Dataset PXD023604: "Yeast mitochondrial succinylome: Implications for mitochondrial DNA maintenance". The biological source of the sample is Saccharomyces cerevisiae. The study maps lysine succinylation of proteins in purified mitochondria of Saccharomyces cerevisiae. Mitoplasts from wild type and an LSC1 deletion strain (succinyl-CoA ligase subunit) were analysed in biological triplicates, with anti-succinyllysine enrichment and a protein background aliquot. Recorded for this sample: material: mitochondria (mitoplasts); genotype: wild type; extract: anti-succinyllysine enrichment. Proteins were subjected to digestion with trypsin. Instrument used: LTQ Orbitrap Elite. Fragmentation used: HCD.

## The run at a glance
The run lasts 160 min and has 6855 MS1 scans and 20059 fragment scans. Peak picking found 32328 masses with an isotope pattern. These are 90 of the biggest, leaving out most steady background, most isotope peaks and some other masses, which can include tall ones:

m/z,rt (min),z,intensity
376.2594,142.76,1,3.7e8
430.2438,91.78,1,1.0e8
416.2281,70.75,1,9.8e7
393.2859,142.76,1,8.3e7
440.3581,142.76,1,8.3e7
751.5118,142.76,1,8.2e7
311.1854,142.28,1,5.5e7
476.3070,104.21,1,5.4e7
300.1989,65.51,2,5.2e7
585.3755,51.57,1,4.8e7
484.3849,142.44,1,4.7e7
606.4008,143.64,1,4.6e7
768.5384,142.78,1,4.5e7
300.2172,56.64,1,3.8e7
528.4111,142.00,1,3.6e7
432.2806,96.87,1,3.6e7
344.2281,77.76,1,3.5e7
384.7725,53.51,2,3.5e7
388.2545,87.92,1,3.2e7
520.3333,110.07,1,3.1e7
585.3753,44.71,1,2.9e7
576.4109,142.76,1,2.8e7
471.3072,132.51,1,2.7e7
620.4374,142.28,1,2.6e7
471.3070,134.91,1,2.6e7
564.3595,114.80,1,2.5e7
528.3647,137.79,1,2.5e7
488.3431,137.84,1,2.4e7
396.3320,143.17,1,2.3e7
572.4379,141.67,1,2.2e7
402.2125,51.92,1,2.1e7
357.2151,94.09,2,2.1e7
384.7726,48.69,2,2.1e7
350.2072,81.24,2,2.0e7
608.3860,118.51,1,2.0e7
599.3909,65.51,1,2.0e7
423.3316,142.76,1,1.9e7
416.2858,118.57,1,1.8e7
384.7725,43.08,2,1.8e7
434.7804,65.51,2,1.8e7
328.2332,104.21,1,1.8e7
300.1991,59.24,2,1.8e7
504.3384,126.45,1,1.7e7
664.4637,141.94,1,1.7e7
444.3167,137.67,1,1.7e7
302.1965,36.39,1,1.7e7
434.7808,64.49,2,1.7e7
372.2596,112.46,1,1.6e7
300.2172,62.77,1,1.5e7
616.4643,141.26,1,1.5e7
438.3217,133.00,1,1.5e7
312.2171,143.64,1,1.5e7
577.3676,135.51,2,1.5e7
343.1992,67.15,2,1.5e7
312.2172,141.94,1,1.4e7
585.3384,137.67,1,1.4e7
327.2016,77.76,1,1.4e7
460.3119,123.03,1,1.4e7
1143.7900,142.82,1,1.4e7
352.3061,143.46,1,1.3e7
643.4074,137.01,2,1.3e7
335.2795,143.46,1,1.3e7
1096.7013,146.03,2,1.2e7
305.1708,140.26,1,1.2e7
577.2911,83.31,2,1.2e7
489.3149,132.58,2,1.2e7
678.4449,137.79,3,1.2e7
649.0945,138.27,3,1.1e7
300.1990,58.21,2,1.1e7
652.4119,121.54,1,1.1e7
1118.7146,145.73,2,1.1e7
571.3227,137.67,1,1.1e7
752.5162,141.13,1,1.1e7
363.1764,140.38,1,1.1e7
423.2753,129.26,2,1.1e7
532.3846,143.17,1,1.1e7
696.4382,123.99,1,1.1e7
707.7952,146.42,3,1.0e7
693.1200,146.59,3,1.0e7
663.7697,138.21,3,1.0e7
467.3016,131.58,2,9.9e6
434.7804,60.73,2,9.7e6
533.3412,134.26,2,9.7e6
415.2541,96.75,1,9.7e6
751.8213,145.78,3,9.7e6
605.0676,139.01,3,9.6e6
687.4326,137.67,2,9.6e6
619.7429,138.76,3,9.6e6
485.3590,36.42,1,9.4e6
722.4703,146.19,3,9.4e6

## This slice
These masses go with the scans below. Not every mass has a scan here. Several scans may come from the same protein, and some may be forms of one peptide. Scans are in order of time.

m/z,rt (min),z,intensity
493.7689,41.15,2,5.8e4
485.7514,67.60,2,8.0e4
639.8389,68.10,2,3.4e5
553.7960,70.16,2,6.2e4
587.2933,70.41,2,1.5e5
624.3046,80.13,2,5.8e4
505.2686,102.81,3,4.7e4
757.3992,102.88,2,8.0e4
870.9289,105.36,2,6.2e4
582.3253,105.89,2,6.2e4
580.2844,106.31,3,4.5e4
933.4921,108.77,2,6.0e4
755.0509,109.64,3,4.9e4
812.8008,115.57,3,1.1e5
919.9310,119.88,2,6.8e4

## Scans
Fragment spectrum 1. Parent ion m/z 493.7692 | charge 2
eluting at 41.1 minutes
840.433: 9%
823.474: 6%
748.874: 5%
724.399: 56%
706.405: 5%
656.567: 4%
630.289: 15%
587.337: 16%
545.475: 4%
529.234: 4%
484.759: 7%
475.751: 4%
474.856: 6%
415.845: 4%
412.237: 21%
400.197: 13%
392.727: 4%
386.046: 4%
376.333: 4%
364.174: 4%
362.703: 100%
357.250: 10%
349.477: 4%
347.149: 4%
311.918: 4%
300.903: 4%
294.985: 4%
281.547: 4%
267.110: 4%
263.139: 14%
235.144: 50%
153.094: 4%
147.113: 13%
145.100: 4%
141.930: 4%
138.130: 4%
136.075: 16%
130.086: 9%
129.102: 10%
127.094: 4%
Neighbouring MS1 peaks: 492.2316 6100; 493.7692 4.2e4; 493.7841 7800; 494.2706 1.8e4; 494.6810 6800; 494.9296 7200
Proposed peptides:
- YVHETPLK (confidence 99%)
Protein: Probable 2-methylcitrate dehydratase (PDH1, Q12428)
Fragment ions: 147.11 = y1+; 357.25 = y3+; 587.34 = y5+; 724.40 = y6+; 362.70 = y6++; 823.47 = y7+; 412.24 = y7++; 263.14 = b2+; 400.20 = b3+; 630.29 = b5+; 364.17 = b6++; 129.10 = y1-H2O+; 130.09 = y1-NH3+; 235.14 = a2+; 484.76 = p-H2O++; 267.11 = int. HE; 136.08 = imm(Y)

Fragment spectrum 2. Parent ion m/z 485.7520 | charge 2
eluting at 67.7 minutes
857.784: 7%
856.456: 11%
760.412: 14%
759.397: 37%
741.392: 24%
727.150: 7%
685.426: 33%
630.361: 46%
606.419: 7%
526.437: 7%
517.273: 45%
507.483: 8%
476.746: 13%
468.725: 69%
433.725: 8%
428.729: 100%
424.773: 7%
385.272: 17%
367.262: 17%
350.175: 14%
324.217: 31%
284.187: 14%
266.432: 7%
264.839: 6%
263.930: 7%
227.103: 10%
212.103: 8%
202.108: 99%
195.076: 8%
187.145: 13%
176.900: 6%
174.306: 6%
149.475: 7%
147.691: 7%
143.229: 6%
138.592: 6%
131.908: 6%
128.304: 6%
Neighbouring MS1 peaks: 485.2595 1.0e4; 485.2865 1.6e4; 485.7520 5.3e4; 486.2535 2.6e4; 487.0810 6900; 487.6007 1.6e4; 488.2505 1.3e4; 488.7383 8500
Proposed peptides:
- NPEIDNLR (confidence 99%)
Protein: Probable 2-methylcitrate dehydratase (PDH1, Q12428)
Fragment ions: 517.27 = y4+; 630.36 = y5+; 759.40 = y6+; 856.46 = y7+; 428.73 = y7++; 212.10 = b2+; 741.39 = y6-H2O+; 195.08 = b2-NH3+; 476.75 = p-H2O++

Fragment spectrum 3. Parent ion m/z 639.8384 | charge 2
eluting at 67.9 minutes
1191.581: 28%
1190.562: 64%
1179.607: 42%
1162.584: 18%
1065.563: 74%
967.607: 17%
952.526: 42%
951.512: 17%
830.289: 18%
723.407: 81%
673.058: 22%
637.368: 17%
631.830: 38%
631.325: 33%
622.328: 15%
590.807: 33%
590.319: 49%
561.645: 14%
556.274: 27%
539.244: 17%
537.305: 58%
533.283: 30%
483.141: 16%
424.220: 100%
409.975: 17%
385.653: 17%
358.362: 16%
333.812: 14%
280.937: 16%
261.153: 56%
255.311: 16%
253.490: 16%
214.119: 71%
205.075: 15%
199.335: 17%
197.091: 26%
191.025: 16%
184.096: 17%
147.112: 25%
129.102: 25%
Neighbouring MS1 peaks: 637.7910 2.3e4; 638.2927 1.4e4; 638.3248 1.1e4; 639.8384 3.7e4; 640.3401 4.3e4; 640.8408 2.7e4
Proposed peptides:
- VNNK(+100.02)SVIYNK (confidence 99%)
Protein: Cytochrome c oxidase subunit 1 (COX1, P00401)
Fragment ions: 147.11 = y1+; 261.15 = y2+; 424.22 = y3+; 537.31 = y4+; 723.41 = y6+; 951.51 = y7+; 1065.56 = y8+; 533.28 = y8++; 1179.61 = y9+; 214.12 = b2+; 556.27 = b4+; 129.10 = y1-H2O+; 1162.58 = y9-NH3+; 197.09 = b2-NH3+; 539.24 = b4-NH3+; 631.33 = p-NH3++; 631.83 = p-NH3++ isotope

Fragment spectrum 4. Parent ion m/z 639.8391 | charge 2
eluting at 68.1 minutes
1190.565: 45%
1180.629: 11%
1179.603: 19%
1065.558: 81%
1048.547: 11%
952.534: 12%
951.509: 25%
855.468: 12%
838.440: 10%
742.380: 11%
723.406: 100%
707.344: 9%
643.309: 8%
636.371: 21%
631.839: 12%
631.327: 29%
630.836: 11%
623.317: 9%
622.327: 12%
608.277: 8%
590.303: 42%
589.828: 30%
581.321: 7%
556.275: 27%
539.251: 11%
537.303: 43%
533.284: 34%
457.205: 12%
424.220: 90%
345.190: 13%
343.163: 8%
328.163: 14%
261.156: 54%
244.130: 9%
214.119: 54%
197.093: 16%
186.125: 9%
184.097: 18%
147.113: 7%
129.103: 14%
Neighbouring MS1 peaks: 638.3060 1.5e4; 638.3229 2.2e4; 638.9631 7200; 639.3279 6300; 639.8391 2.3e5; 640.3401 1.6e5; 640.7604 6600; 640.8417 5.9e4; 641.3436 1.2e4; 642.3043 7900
Same precursor as scan 3 and at about the same time. Recurring here: scan 3's y2+, y3+, y4+, y6+, y7+, y8+, y8++ and y9+.
Proposed peptides:
- VNNK(+100.02)SVIYNK (confidence 99%)
Protein: Cytochrome c oxidase subunit 1 (COX1, P00401)
Fragment ions: 147.11 = y1+; 261.16 = y2+; 424.22 = y3+; 537.30 = y4+; 636.37 = y5+; 723.41 = y6+; 951.51 = y7+; 1065.56 = y8+; 533.28 = y8++; 1179.60 = y9+; 590.30 = y9++; 214.12 = b2+; 328.16 = b3+; 556.28 = b4+; 643.31 = b5+; 742.38 = b6+; 129.10 = y1-H2O+; 244.13 = y2-NH3+; 197.09 = b2-NH3+; 539.25 = b4-NH3+; 838.44 = b7-NH3+; 186.13 = a2+; 630.84 = p-H2O++; 631.33 = p-NH3++; 343.16 = int. NK(+100.02); 457.21 = int. NNK(+100.02)

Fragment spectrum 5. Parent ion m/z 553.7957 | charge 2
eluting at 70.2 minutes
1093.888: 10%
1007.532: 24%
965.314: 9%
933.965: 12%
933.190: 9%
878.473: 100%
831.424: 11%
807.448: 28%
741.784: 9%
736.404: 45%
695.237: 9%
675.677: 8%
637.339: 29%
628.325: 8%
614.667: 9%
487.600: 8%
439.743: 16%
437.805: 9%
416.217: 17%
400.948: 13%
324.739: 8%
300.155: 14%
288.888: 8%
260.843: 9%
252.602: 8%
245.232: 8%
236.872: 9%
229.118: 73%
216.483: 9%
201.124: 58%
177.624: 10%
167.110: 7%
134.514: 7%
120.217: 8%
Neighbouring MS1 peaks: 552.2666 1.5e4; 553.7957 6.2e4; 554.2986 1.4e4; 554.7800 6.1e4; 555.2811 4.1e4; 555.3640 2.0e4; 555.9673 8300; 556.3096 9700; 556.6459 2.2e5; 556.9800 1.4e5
Proposed peptides:
- VEAAVK(+100.02)AYR (confidence 90%)
Protein: Probable 2-methylcitrate dehydratase (PDH1, Q12428)
Fragment ions: 637.34 = y4+; 736.40 = y5+; 807.45 = y6+; 878.47 = y7+; 439.74 = y7++; 1007.53 = y8+; 229.12 = b2+; 300.16 = b3+; 201.12 = a2+

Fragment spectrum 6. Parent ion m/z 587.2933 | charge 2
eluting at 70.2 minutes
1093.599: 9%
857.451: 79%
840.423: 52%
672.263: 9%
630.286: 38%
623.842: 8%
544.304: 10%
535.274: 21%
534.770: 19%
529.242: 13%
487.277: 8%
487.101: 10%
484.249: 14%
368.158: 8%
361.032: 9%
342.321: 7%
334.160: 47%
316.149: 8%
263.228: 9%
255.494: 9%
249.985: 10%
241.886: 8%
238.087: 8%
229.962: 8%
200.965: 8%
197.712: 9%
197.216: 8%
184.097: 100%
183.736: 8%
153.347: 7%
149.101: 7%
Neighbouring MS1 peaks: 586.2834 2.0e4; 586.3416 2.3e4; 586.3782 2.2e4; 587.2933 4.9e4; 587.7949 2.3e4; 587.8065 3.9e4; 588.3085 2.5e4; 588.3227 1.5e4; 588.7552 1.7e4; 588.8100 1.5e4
Compared with scan 1, this peptide measures about 187.05 Da heavier. Recurring here: scan 1's b5+. Shifted by that mass: that scan's y1+ to 334.16 (y2+ here), y3+ to 544.30 (y4+ here).
Proposed peptides:
- YVHETPLK(+100.02)S (confidence 90%)
Protein: Probable 2-methylcitrate dehydratase (PDH1, Q12428)
Fragment ions: 334.16 = y2+; 544.30 = y4+; 529.24 = b4+; 630.29 = b5+; 840.42 = b7+; 534.77 = b8++; 316.15 = y2-H2O+; 368.16 = int. HET; 535.27 = b8++ isotope

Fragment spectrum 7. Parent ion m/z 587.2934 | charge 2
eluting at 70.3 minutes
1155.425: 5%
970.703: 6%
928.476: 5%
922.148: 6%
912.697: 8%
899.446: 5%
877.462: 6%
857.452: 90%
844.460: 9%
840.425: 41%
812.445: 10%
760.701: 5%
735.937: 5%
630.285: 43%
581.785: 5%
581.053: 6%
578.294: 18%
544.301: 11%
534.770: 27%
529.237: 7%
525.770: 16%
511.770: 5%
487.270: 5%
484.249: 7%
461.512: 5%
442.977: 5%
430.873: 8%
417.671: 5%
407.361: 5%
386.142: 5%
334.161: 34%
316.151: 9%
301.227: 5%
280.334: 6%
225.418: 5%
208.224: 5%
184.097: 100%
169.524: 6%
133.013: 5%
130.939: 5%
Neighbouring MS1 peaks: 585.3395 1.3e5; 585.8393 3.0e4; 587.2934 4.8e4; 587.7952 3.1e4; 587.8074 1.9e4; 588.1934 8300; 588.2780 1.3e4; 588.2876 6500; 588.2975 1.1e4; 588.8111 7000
The same precursor as scan 6 and at about the same time. Shared peaks include that scan's b4+, b5+, b7+, b8++, y2+ and y4+.
Proposed peptides:
- YVHETPLK(+100.02)S (confidence 90%)
Protein: Probable 2-methylcitrate dehydratase (PDH1, Q12428)
Fragment ions: 334.16 = y2+; 544.30 = y4+; 529.24 = b4+; 630.29 = b5+; 840.43 = b7+; 534.77 = b8++; 316.15 = y2-H2O+; 525.77 = b8-H2O++; 578.29 = p-H2O++

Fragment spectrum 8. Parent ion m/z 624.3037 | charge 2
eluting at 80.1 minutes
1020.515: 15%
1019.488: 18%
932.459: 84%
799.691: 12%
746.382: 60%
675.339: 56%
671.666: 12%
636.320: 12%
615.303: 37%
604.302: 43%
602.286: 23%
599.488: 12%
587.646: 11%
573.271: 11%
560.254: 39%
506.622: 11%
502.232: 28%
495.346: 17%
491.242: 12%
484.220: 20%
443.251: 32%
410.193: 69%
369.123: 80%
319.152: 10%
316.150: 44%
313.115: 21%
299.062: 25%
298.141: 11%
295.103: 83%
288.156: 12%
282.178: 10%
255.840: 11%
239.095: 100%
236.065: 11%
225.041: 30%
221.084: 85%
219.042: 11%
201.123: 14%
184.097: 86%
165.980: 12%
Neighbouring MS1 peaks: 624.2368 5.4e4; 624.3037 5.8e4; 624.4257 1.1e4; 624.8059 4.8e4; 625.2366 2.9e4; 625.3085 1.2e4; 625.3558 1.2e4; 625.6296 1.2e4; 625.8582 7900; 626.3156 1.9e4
Proposed peptides:
- K(+100.02)SWAAGDAVSR (confidence 99%)
Protein: Probable 2-methylcitrate dehydratase (PDH1, Q12428)
Fragment ions: 604.30 = y6+; 675.34 = y7+; 746.38 = y8+; 932.46 = y9+; 1019.49 = y10+; 316.15 = b2+; 502.23 = b3+; 573.27 = b4+; 298.14 = b2-H2O+; 484.22 = b3-H2O+; 201.12 = a1+; 288.16 = a2+; 615.30 = p-H2O++

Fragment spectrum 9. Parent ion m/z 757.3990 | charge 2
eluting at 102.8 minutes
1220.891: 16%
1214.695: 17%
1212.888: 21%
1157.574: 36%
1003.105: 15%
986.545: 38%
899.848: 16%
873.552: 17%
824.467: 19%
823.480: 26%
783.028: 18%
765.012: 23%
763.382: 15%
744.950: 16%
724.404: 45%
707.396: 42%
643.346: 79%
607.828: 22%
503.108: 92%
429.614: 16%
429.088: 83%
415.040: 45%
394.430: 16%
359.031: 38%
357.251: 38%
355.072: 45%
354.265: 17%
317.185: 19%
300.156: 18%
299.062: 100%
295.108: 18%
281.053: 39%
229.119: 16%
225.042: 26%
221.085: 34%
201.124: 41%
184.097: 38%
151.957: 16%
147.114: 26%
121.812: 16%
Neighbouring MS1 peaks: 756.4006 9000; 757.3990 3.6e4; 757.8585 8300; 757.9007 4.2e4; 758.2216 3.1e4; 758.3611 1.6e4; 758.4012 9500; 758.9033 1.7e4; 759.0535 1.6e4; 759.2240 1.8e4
Compared with scan 1, the neutral mass is about 527.26 Da heavier. The peaks in common include scan 1's y1+, y3+, y6+ and y7+.
Proposed peptides:
- DIAK(+100.02)YVHETPLK (confidence 99%)
Protein: Probable 2-methylcitrate dehydratase (PDH1, Q12428)
Fragment ions: 147.11 = y1+; 357.25 = y3+; 724.40 = y6+; 823.48 = y7+; 986.55 = y8+; 607.83 = y9++; 643.35 = y10++; 229.12 = b2+; 300.16 = b3+; 201.12 = a2+

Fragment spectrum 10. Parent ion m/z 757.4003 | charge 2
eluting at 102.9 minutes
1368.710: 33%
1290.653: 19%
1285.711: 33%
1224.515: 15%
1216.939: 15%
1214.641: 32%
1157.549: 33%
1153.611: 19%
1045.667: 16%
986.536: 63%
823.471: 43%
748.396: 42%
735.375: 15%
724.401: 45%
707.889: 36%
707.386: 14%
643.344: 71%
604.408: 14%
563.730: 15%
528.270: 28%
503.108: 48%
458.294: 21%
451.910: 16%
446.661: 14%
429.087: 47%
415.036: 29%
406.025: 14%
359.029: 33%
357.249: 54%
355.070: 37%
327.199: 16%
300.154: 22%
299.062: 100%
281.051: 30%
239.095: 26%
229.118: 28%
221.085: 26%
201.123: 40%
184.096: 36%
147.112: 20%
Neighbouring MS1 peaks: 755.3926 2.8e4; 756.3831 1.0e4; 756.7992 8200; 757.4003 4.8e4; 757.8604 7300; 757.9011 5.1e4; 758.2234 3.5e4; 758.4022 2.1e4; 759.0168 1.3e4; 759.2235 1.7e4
The same precursor as scan 9 and at about the same time. The peaks in common include scan 9's b2+, b3+, y1+, y3+, y6+, y7+, y8+ and y10++.
Proposed peptides:
- DIAK(+100.02)YVHETPLK (confidence 99%)
Protein: Probable 2-methylcitrate dehydratase (PDH1, Q12428)
Fragment ions: 147.11 = y1+; 357.25 = y3+; 458.29 = y4+; 724.40 = y6+; 823.47 = y7+; 986.54 = y8+; 1214.64 = y9+; 643.34 = y10++; 229.12 = b2+; 300.15 = b3+; 528.27 = b4+; 1157.55 = b9+; 707.39 = y6-NH3+; 201.12 = a2+; 748.40 = p-H2O++

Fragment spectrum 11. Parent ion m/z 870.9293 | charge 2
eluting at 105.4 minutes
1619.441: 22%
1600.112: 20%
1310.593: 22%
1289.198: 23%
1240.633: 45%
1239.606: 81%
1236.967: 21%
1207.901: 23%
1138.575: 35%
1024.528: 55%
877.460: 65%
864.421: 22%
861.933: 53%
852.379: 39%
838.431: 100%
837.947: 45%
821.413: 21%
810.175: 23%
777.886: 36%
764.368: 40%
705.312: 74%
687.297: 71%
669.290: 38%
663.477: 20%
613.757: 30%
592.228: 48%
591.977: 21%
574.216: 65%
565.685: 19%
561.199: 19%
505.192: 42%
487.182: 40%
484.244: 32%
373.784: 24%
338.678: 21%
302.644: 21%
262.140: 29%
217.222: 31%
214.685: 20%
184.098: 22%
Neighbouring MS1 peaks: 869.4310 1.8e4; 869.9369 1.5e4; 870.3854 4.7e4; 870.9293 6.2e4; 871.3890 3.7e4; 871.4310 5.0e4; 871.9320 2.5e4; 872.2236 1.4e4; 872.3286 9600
Proposed peptides:
- VSSK(+100.02)TNFLNM(+15.99)QIDK (confidence 99%)
Protein: Probable 2-methylcitrate dehydratase (PDH1, Q12428)
Fragment ions: 262.14 = y2+; 764.37 = y6+; 877.46 = y7+; 1024.53 = y8+; 1138.58 = y9+; 1239.61 = y10+; 777.89 = y12++; 821.41 = y13++; 864.42 = b7+; 484.24 = b4-H2O+; 861.93 = p-H2O++

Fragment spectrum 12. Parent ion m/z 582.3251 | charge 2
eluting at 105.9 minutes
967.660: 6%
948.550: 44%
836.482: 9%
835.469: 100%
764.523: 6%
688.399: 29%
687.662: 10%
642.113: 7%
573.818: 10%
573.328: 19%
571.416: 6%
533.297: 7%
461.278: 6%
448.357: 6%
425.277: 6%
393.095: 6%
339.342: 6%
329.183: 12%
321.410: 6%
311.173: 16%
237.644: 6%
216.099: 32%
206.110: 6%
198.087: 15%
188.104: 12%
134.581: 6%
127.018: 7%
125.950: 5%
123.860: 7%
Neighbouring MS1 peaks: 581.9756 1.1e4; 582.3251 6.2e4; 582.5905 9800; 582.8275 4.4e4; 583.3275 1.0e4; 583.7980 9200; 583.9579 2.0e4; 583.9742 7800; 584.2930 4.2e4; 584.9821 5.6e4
Proposed peptides:
- NTIFNLNTVK (confidence 85%)
Protein: Cytochrome c oxidase subunit 1 (COX1, P00401)
Fragment ions: 461.28 = y4+; 688.40 = y6+; 835.47 = y7+; 948.55 = y8+; 216.10 = b2+; 329.18 = b3+; 198.09 = b2-H2O+; 311.17 = b3-H2O+; 188.10 = a2+; 573.82 = p-NH3++

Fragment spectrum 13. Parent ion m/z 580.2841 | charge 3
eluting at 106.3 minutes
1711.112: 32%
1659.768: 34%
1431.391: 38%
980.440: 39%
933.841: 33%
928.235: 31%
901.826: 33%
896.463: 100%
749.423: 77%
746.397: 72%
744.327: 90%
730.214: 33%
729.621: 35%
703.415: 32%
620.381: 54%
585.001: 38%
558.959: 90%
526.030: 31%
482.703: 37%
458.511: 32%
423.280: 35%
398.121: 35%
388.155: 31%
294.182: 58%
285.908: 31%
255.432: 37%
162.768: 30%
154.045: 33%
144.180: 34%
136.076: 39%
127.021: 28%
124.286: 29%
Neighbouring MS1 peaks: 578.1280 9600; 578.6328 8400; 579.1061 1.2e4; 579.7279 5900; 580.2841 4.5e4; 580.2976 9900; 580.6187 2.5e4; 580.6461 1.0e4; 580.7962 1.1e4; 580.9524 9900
Proposed peptides:
- SKYDSYVM(+15.99)ENVLFK (confidence 90%)
Protein: Probable 2-methylcitrate dehydratase (PDH1, Q12428)
Fragment ions: 294.18 = y2+; 620.38 = y5+; 749.42 = y6+; 896.46 = y7+; 744.33 = b6+; 136.08 = imm(Y)

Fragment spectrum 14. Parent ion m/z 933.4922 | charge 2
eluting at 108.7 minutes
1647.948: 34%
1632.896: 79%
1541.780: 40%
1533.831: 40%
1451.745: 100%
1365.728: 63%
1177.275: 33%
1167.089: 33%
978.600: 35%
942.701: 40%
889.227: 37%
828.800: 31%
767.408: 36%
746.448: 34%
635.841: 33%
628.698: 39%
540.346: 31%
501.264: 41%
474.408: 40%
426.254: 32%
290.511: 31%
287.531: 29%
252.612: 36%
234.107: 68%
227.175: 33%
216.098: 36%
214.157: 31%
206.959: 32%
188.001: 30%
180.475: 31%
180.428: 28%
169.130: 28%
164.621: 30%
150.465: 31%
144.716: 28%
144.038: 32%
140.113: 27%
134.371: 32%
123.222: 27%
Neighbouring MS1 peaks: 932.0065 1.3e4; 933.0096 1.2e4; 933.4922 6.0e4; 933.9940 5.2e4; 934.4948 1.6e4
Proposed peptides:
- LLTSPPAVHSFNTPAVQS (confidence 85%)
Protein: Cytochrome c oxidase subunit 1 (COX1, P00401)
Fragment ions: 234.11 = y2+; 501.26 = y5+; 1451.75 = y14+; 227.18 = b2+; 1365.73 = b13+; 1533.83 = b15+; 767.41 = b15++; 1632.90 = b16+; 216.10 = y2-H2O+

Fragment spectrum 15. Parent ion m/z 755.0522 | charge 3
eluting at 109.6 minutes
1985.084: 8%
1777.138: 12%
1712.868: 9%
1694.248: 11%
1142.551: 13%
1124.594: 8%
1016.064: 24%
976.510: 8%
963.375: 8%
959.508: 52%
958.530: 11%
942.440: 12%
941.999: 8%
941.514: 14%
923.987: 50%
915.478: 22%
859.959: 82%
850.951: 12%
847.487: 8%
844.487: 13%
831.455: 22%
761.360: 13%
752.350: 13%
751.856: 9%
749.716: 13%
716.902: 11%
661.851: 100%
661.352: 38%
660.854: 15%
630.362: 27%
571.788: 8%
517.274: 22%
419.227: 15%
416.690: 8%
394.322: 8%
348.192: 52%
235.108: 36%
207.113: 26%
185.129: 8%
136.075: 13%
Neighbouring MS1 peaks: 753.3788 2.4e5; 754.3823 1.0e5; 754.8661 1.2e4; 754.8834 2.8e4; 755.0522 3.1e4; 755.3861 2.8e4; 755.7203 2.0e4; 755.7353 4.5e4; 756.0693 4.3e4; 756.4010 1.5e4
Proposed peptides:
- YK(+100.02)GHLENISYNTLIGAQNK (confidence 90%)
Protein: Homocitrate dehydratase, mitochondrial (ACO2, P39533)
Fragment ions: 517.27 = y5+; 630.36 = y6+; 844.49 = y8+; 958.53 = y9+; 661.35 = y12++; 942.44 = b7+; 1142.55 = b9+; 571.79 = b9++; 941.51 = y9-NH3+; 751.86 = b12-H2O++; 752.35 = b12-NH3++; 136.08 = imm(Y)

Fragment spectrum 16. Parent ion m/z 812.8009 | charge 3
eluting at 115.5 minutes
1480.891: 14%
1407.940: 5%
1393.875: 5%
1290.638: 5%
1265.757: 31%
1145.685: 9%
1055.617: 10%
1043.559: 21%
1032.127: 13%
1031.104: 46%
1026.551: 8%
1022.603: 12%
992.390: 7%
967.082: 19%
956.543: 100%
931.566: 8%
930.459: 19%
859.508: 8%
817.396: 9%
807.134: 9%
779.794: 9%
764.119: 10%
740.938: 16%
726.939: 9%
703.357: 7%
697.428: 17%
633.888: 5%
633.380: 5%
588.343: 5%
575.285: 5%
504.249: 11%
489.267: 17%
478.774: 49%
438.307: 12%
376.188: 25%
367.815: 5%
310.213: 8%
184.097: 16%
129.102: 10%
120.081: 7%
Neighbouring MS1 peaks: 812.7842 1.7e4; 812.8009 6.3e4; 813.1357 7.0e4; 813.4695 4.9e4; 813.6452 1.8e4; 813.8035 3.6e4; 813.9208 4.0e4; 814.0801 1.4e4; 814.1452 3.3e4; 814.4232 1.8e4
Proposed peptides:
- FK(+100.02)QAQNIIKPIVPGTIVPSGTK (confidence 99%)
Protein: Probable 2-methylcitrate dehydratase (PDH1, Q12428)
Fragment ions: 489.27 = y5+; 588.34 = y6+; 859.51 = y9+; 956.54 = y10+; 478.77 = y10++; 1055.62 = y11+; 1265.76 = y13+; 633.38 = y13++; 1393.88 = y14+; 697.43 = y14++; 931.57 = y18++; 967.08 = y19++; 1031.10 = y20++; 376.19 = b2+; 504.25 = b3+; 575.29 = b4+; 703.36 = b5+; 817.40 = b6+; 930.46 = b7+; 1043.56 = b8+; 740.94 = b12++; 129.10 = y1-H2O+; 1022.60 = y20-NH3++; 807.13 = p-NH3+++; 310.21 = int. PIV; 438.31 = int. KPIV; 120.08 = imm(F)

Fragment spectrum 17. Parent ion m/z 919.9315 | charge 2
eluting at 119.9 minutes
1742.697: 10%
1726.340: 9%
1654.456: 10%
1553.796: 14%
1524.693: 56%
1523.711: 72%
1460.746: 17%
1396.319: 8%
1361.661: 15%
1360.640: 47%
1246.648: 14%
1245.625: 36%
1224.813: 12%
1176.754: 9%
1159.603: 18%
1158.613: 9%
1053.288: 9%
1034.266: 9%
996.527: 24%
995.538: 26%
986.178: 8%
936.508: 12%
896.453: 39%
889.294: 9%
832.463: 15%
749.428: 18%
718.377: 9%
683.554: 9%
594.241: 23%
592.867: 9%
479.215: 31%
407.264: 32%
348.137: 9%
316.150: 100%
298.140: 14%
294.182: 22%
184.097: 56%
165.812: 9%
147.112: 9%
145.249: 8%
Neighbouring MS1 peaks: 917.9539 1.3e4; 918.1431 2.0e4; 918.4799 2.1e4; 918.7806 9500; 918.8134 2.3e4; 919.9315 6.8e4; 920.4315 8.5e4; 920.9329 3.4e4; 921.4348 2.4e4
Against scan 13, the neutral mass is about 100.02 Da heavier. Recurring here: that scan's y2+, y6+ and y7+.
Proposed peptides:
- SK(+100.02)YDSYVM(+15.99)ENVLFK (confidence 99%)
Protein: Probable 2-methylcitrate dehydratase (PDH1, Q12428)
Fragment ions: 147.11 = y1+; 294.18 = y2+; 407.26 = y3+; 749.43 = y6+; 896.45 = y7+; 995.54 = y8+; 1245.63 = y10+; 1360.64 = y11+; 1523.71 = y12+; 316.15 = b2+; 479.22 = b3+; 594.24 = b4+; 832.46 = y7-CH4SO+; 298.14 = b2-H2O+

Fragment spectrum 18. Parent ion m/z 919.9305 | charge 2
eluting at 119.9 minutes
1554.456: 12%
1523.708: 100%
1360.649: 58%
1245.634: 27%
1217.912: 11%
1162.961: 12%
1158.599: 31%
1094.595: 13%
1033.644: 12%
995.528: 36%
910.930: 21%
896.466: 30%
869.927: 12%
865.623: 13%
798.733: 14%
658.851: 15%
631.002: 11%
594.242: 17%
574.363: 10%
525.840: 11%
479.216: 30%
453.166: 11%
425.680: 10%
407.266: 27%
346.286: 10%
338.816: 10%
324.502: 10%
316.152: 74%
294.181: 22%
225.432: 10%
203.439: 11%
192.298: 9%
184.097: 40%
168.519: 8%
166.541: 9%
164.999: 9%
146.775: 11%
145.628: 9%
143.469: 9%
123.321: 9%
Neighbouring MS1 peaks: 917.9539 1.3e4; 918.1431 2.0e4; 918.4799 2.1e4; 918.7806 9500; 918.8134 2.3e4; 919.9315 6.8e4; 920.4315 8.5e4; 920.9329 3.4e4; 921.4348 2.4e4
Same precursor as scan 17 and at about the same time. Shared peaks include that scan's b4+, y2+, y3+, y7+, y8+, y10+, y11+ and y12+.
Proposed peptides:
- SK(+100.02)YDSYVM(+15.99)ENVLFK (confidence 99%)
Protein: Probable 2-methylcitrate dehydratase (PDH1, Q12428)
Fragment ions: 294.18 = y2+; 407.27 = y3+; 896.47 = y7+; 995.53 = y8+; 1158.60 = y9+; 1245.63 = y10+; 1360.65 = y11+; 1523.71 = y12+; 316.15 = b2+; 479.22 = b3+; 594.24 = b4+; 1094.60 = y9-CH4SO+; 910.93 = p-H2O++

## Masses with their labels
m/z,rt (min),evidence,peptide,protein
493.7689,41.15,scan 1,YVHETPLK,PDH1
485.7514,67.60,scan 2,NPEIDNLR,PDH1
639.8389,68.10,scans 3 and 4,VNNK(+100.02)SVIYNK,COX1
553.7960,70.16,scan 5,VEAAVK(+100.02)AYR,PDH1
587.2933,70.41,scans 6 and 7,YVHETPLK(+100.02)S,PDH1
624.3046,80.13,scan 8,K(+100.02)SWAAGDAVSR,PDH1
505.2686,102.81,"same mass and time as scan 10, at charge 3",DIAK(+100.02)YVHETPLK,PDH1
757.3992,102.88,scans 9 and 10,DIAK(+100.02)YVHETPLK,PDH1
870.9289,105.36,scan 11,VSSK(+100.02)TNFLNM(+15.99)QIDK,PDH1
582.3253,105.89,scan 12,NTIFNLNTVK,COX1
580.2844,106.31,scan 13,SKYDSYVM(+15.99)ENVLFK,PDH1
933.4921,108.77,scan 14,LLTSPPAVHSFNTPAVQS,COX1
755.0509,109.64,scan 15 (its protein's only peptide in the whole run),YK(+100.02)GHLENISYNTLIGAQNK,ACO2 (rests on one peptide)
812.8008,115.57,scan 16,FK(+100.02)QAQNIIKPIVPGTIVPSGTK,PDH1
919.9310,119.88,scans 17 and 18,SK(+100.02)YDSYVM(+15.99)ENVLFK,PDH1

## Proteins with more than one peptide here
- Scans 1, 2, 5, 6, 7, 8, 9, 10, 11, 13, 16, 17 and 18: 9 peptides of Probable 2-methylcitrate dehydratase (PDH1, Q12428). These scans cover residues 43-55, 79-100, 249-259, 302-315, 328-336, 404-411 and 495-508 of its 516 residues.
- Scans 3, 4, 12 and 14: 3 peptides of Cytochrome c oxidase subunit 1 (COX1, P00401). These scans cover residues 484-493, 501-510 and 517-534 of its 534 residues.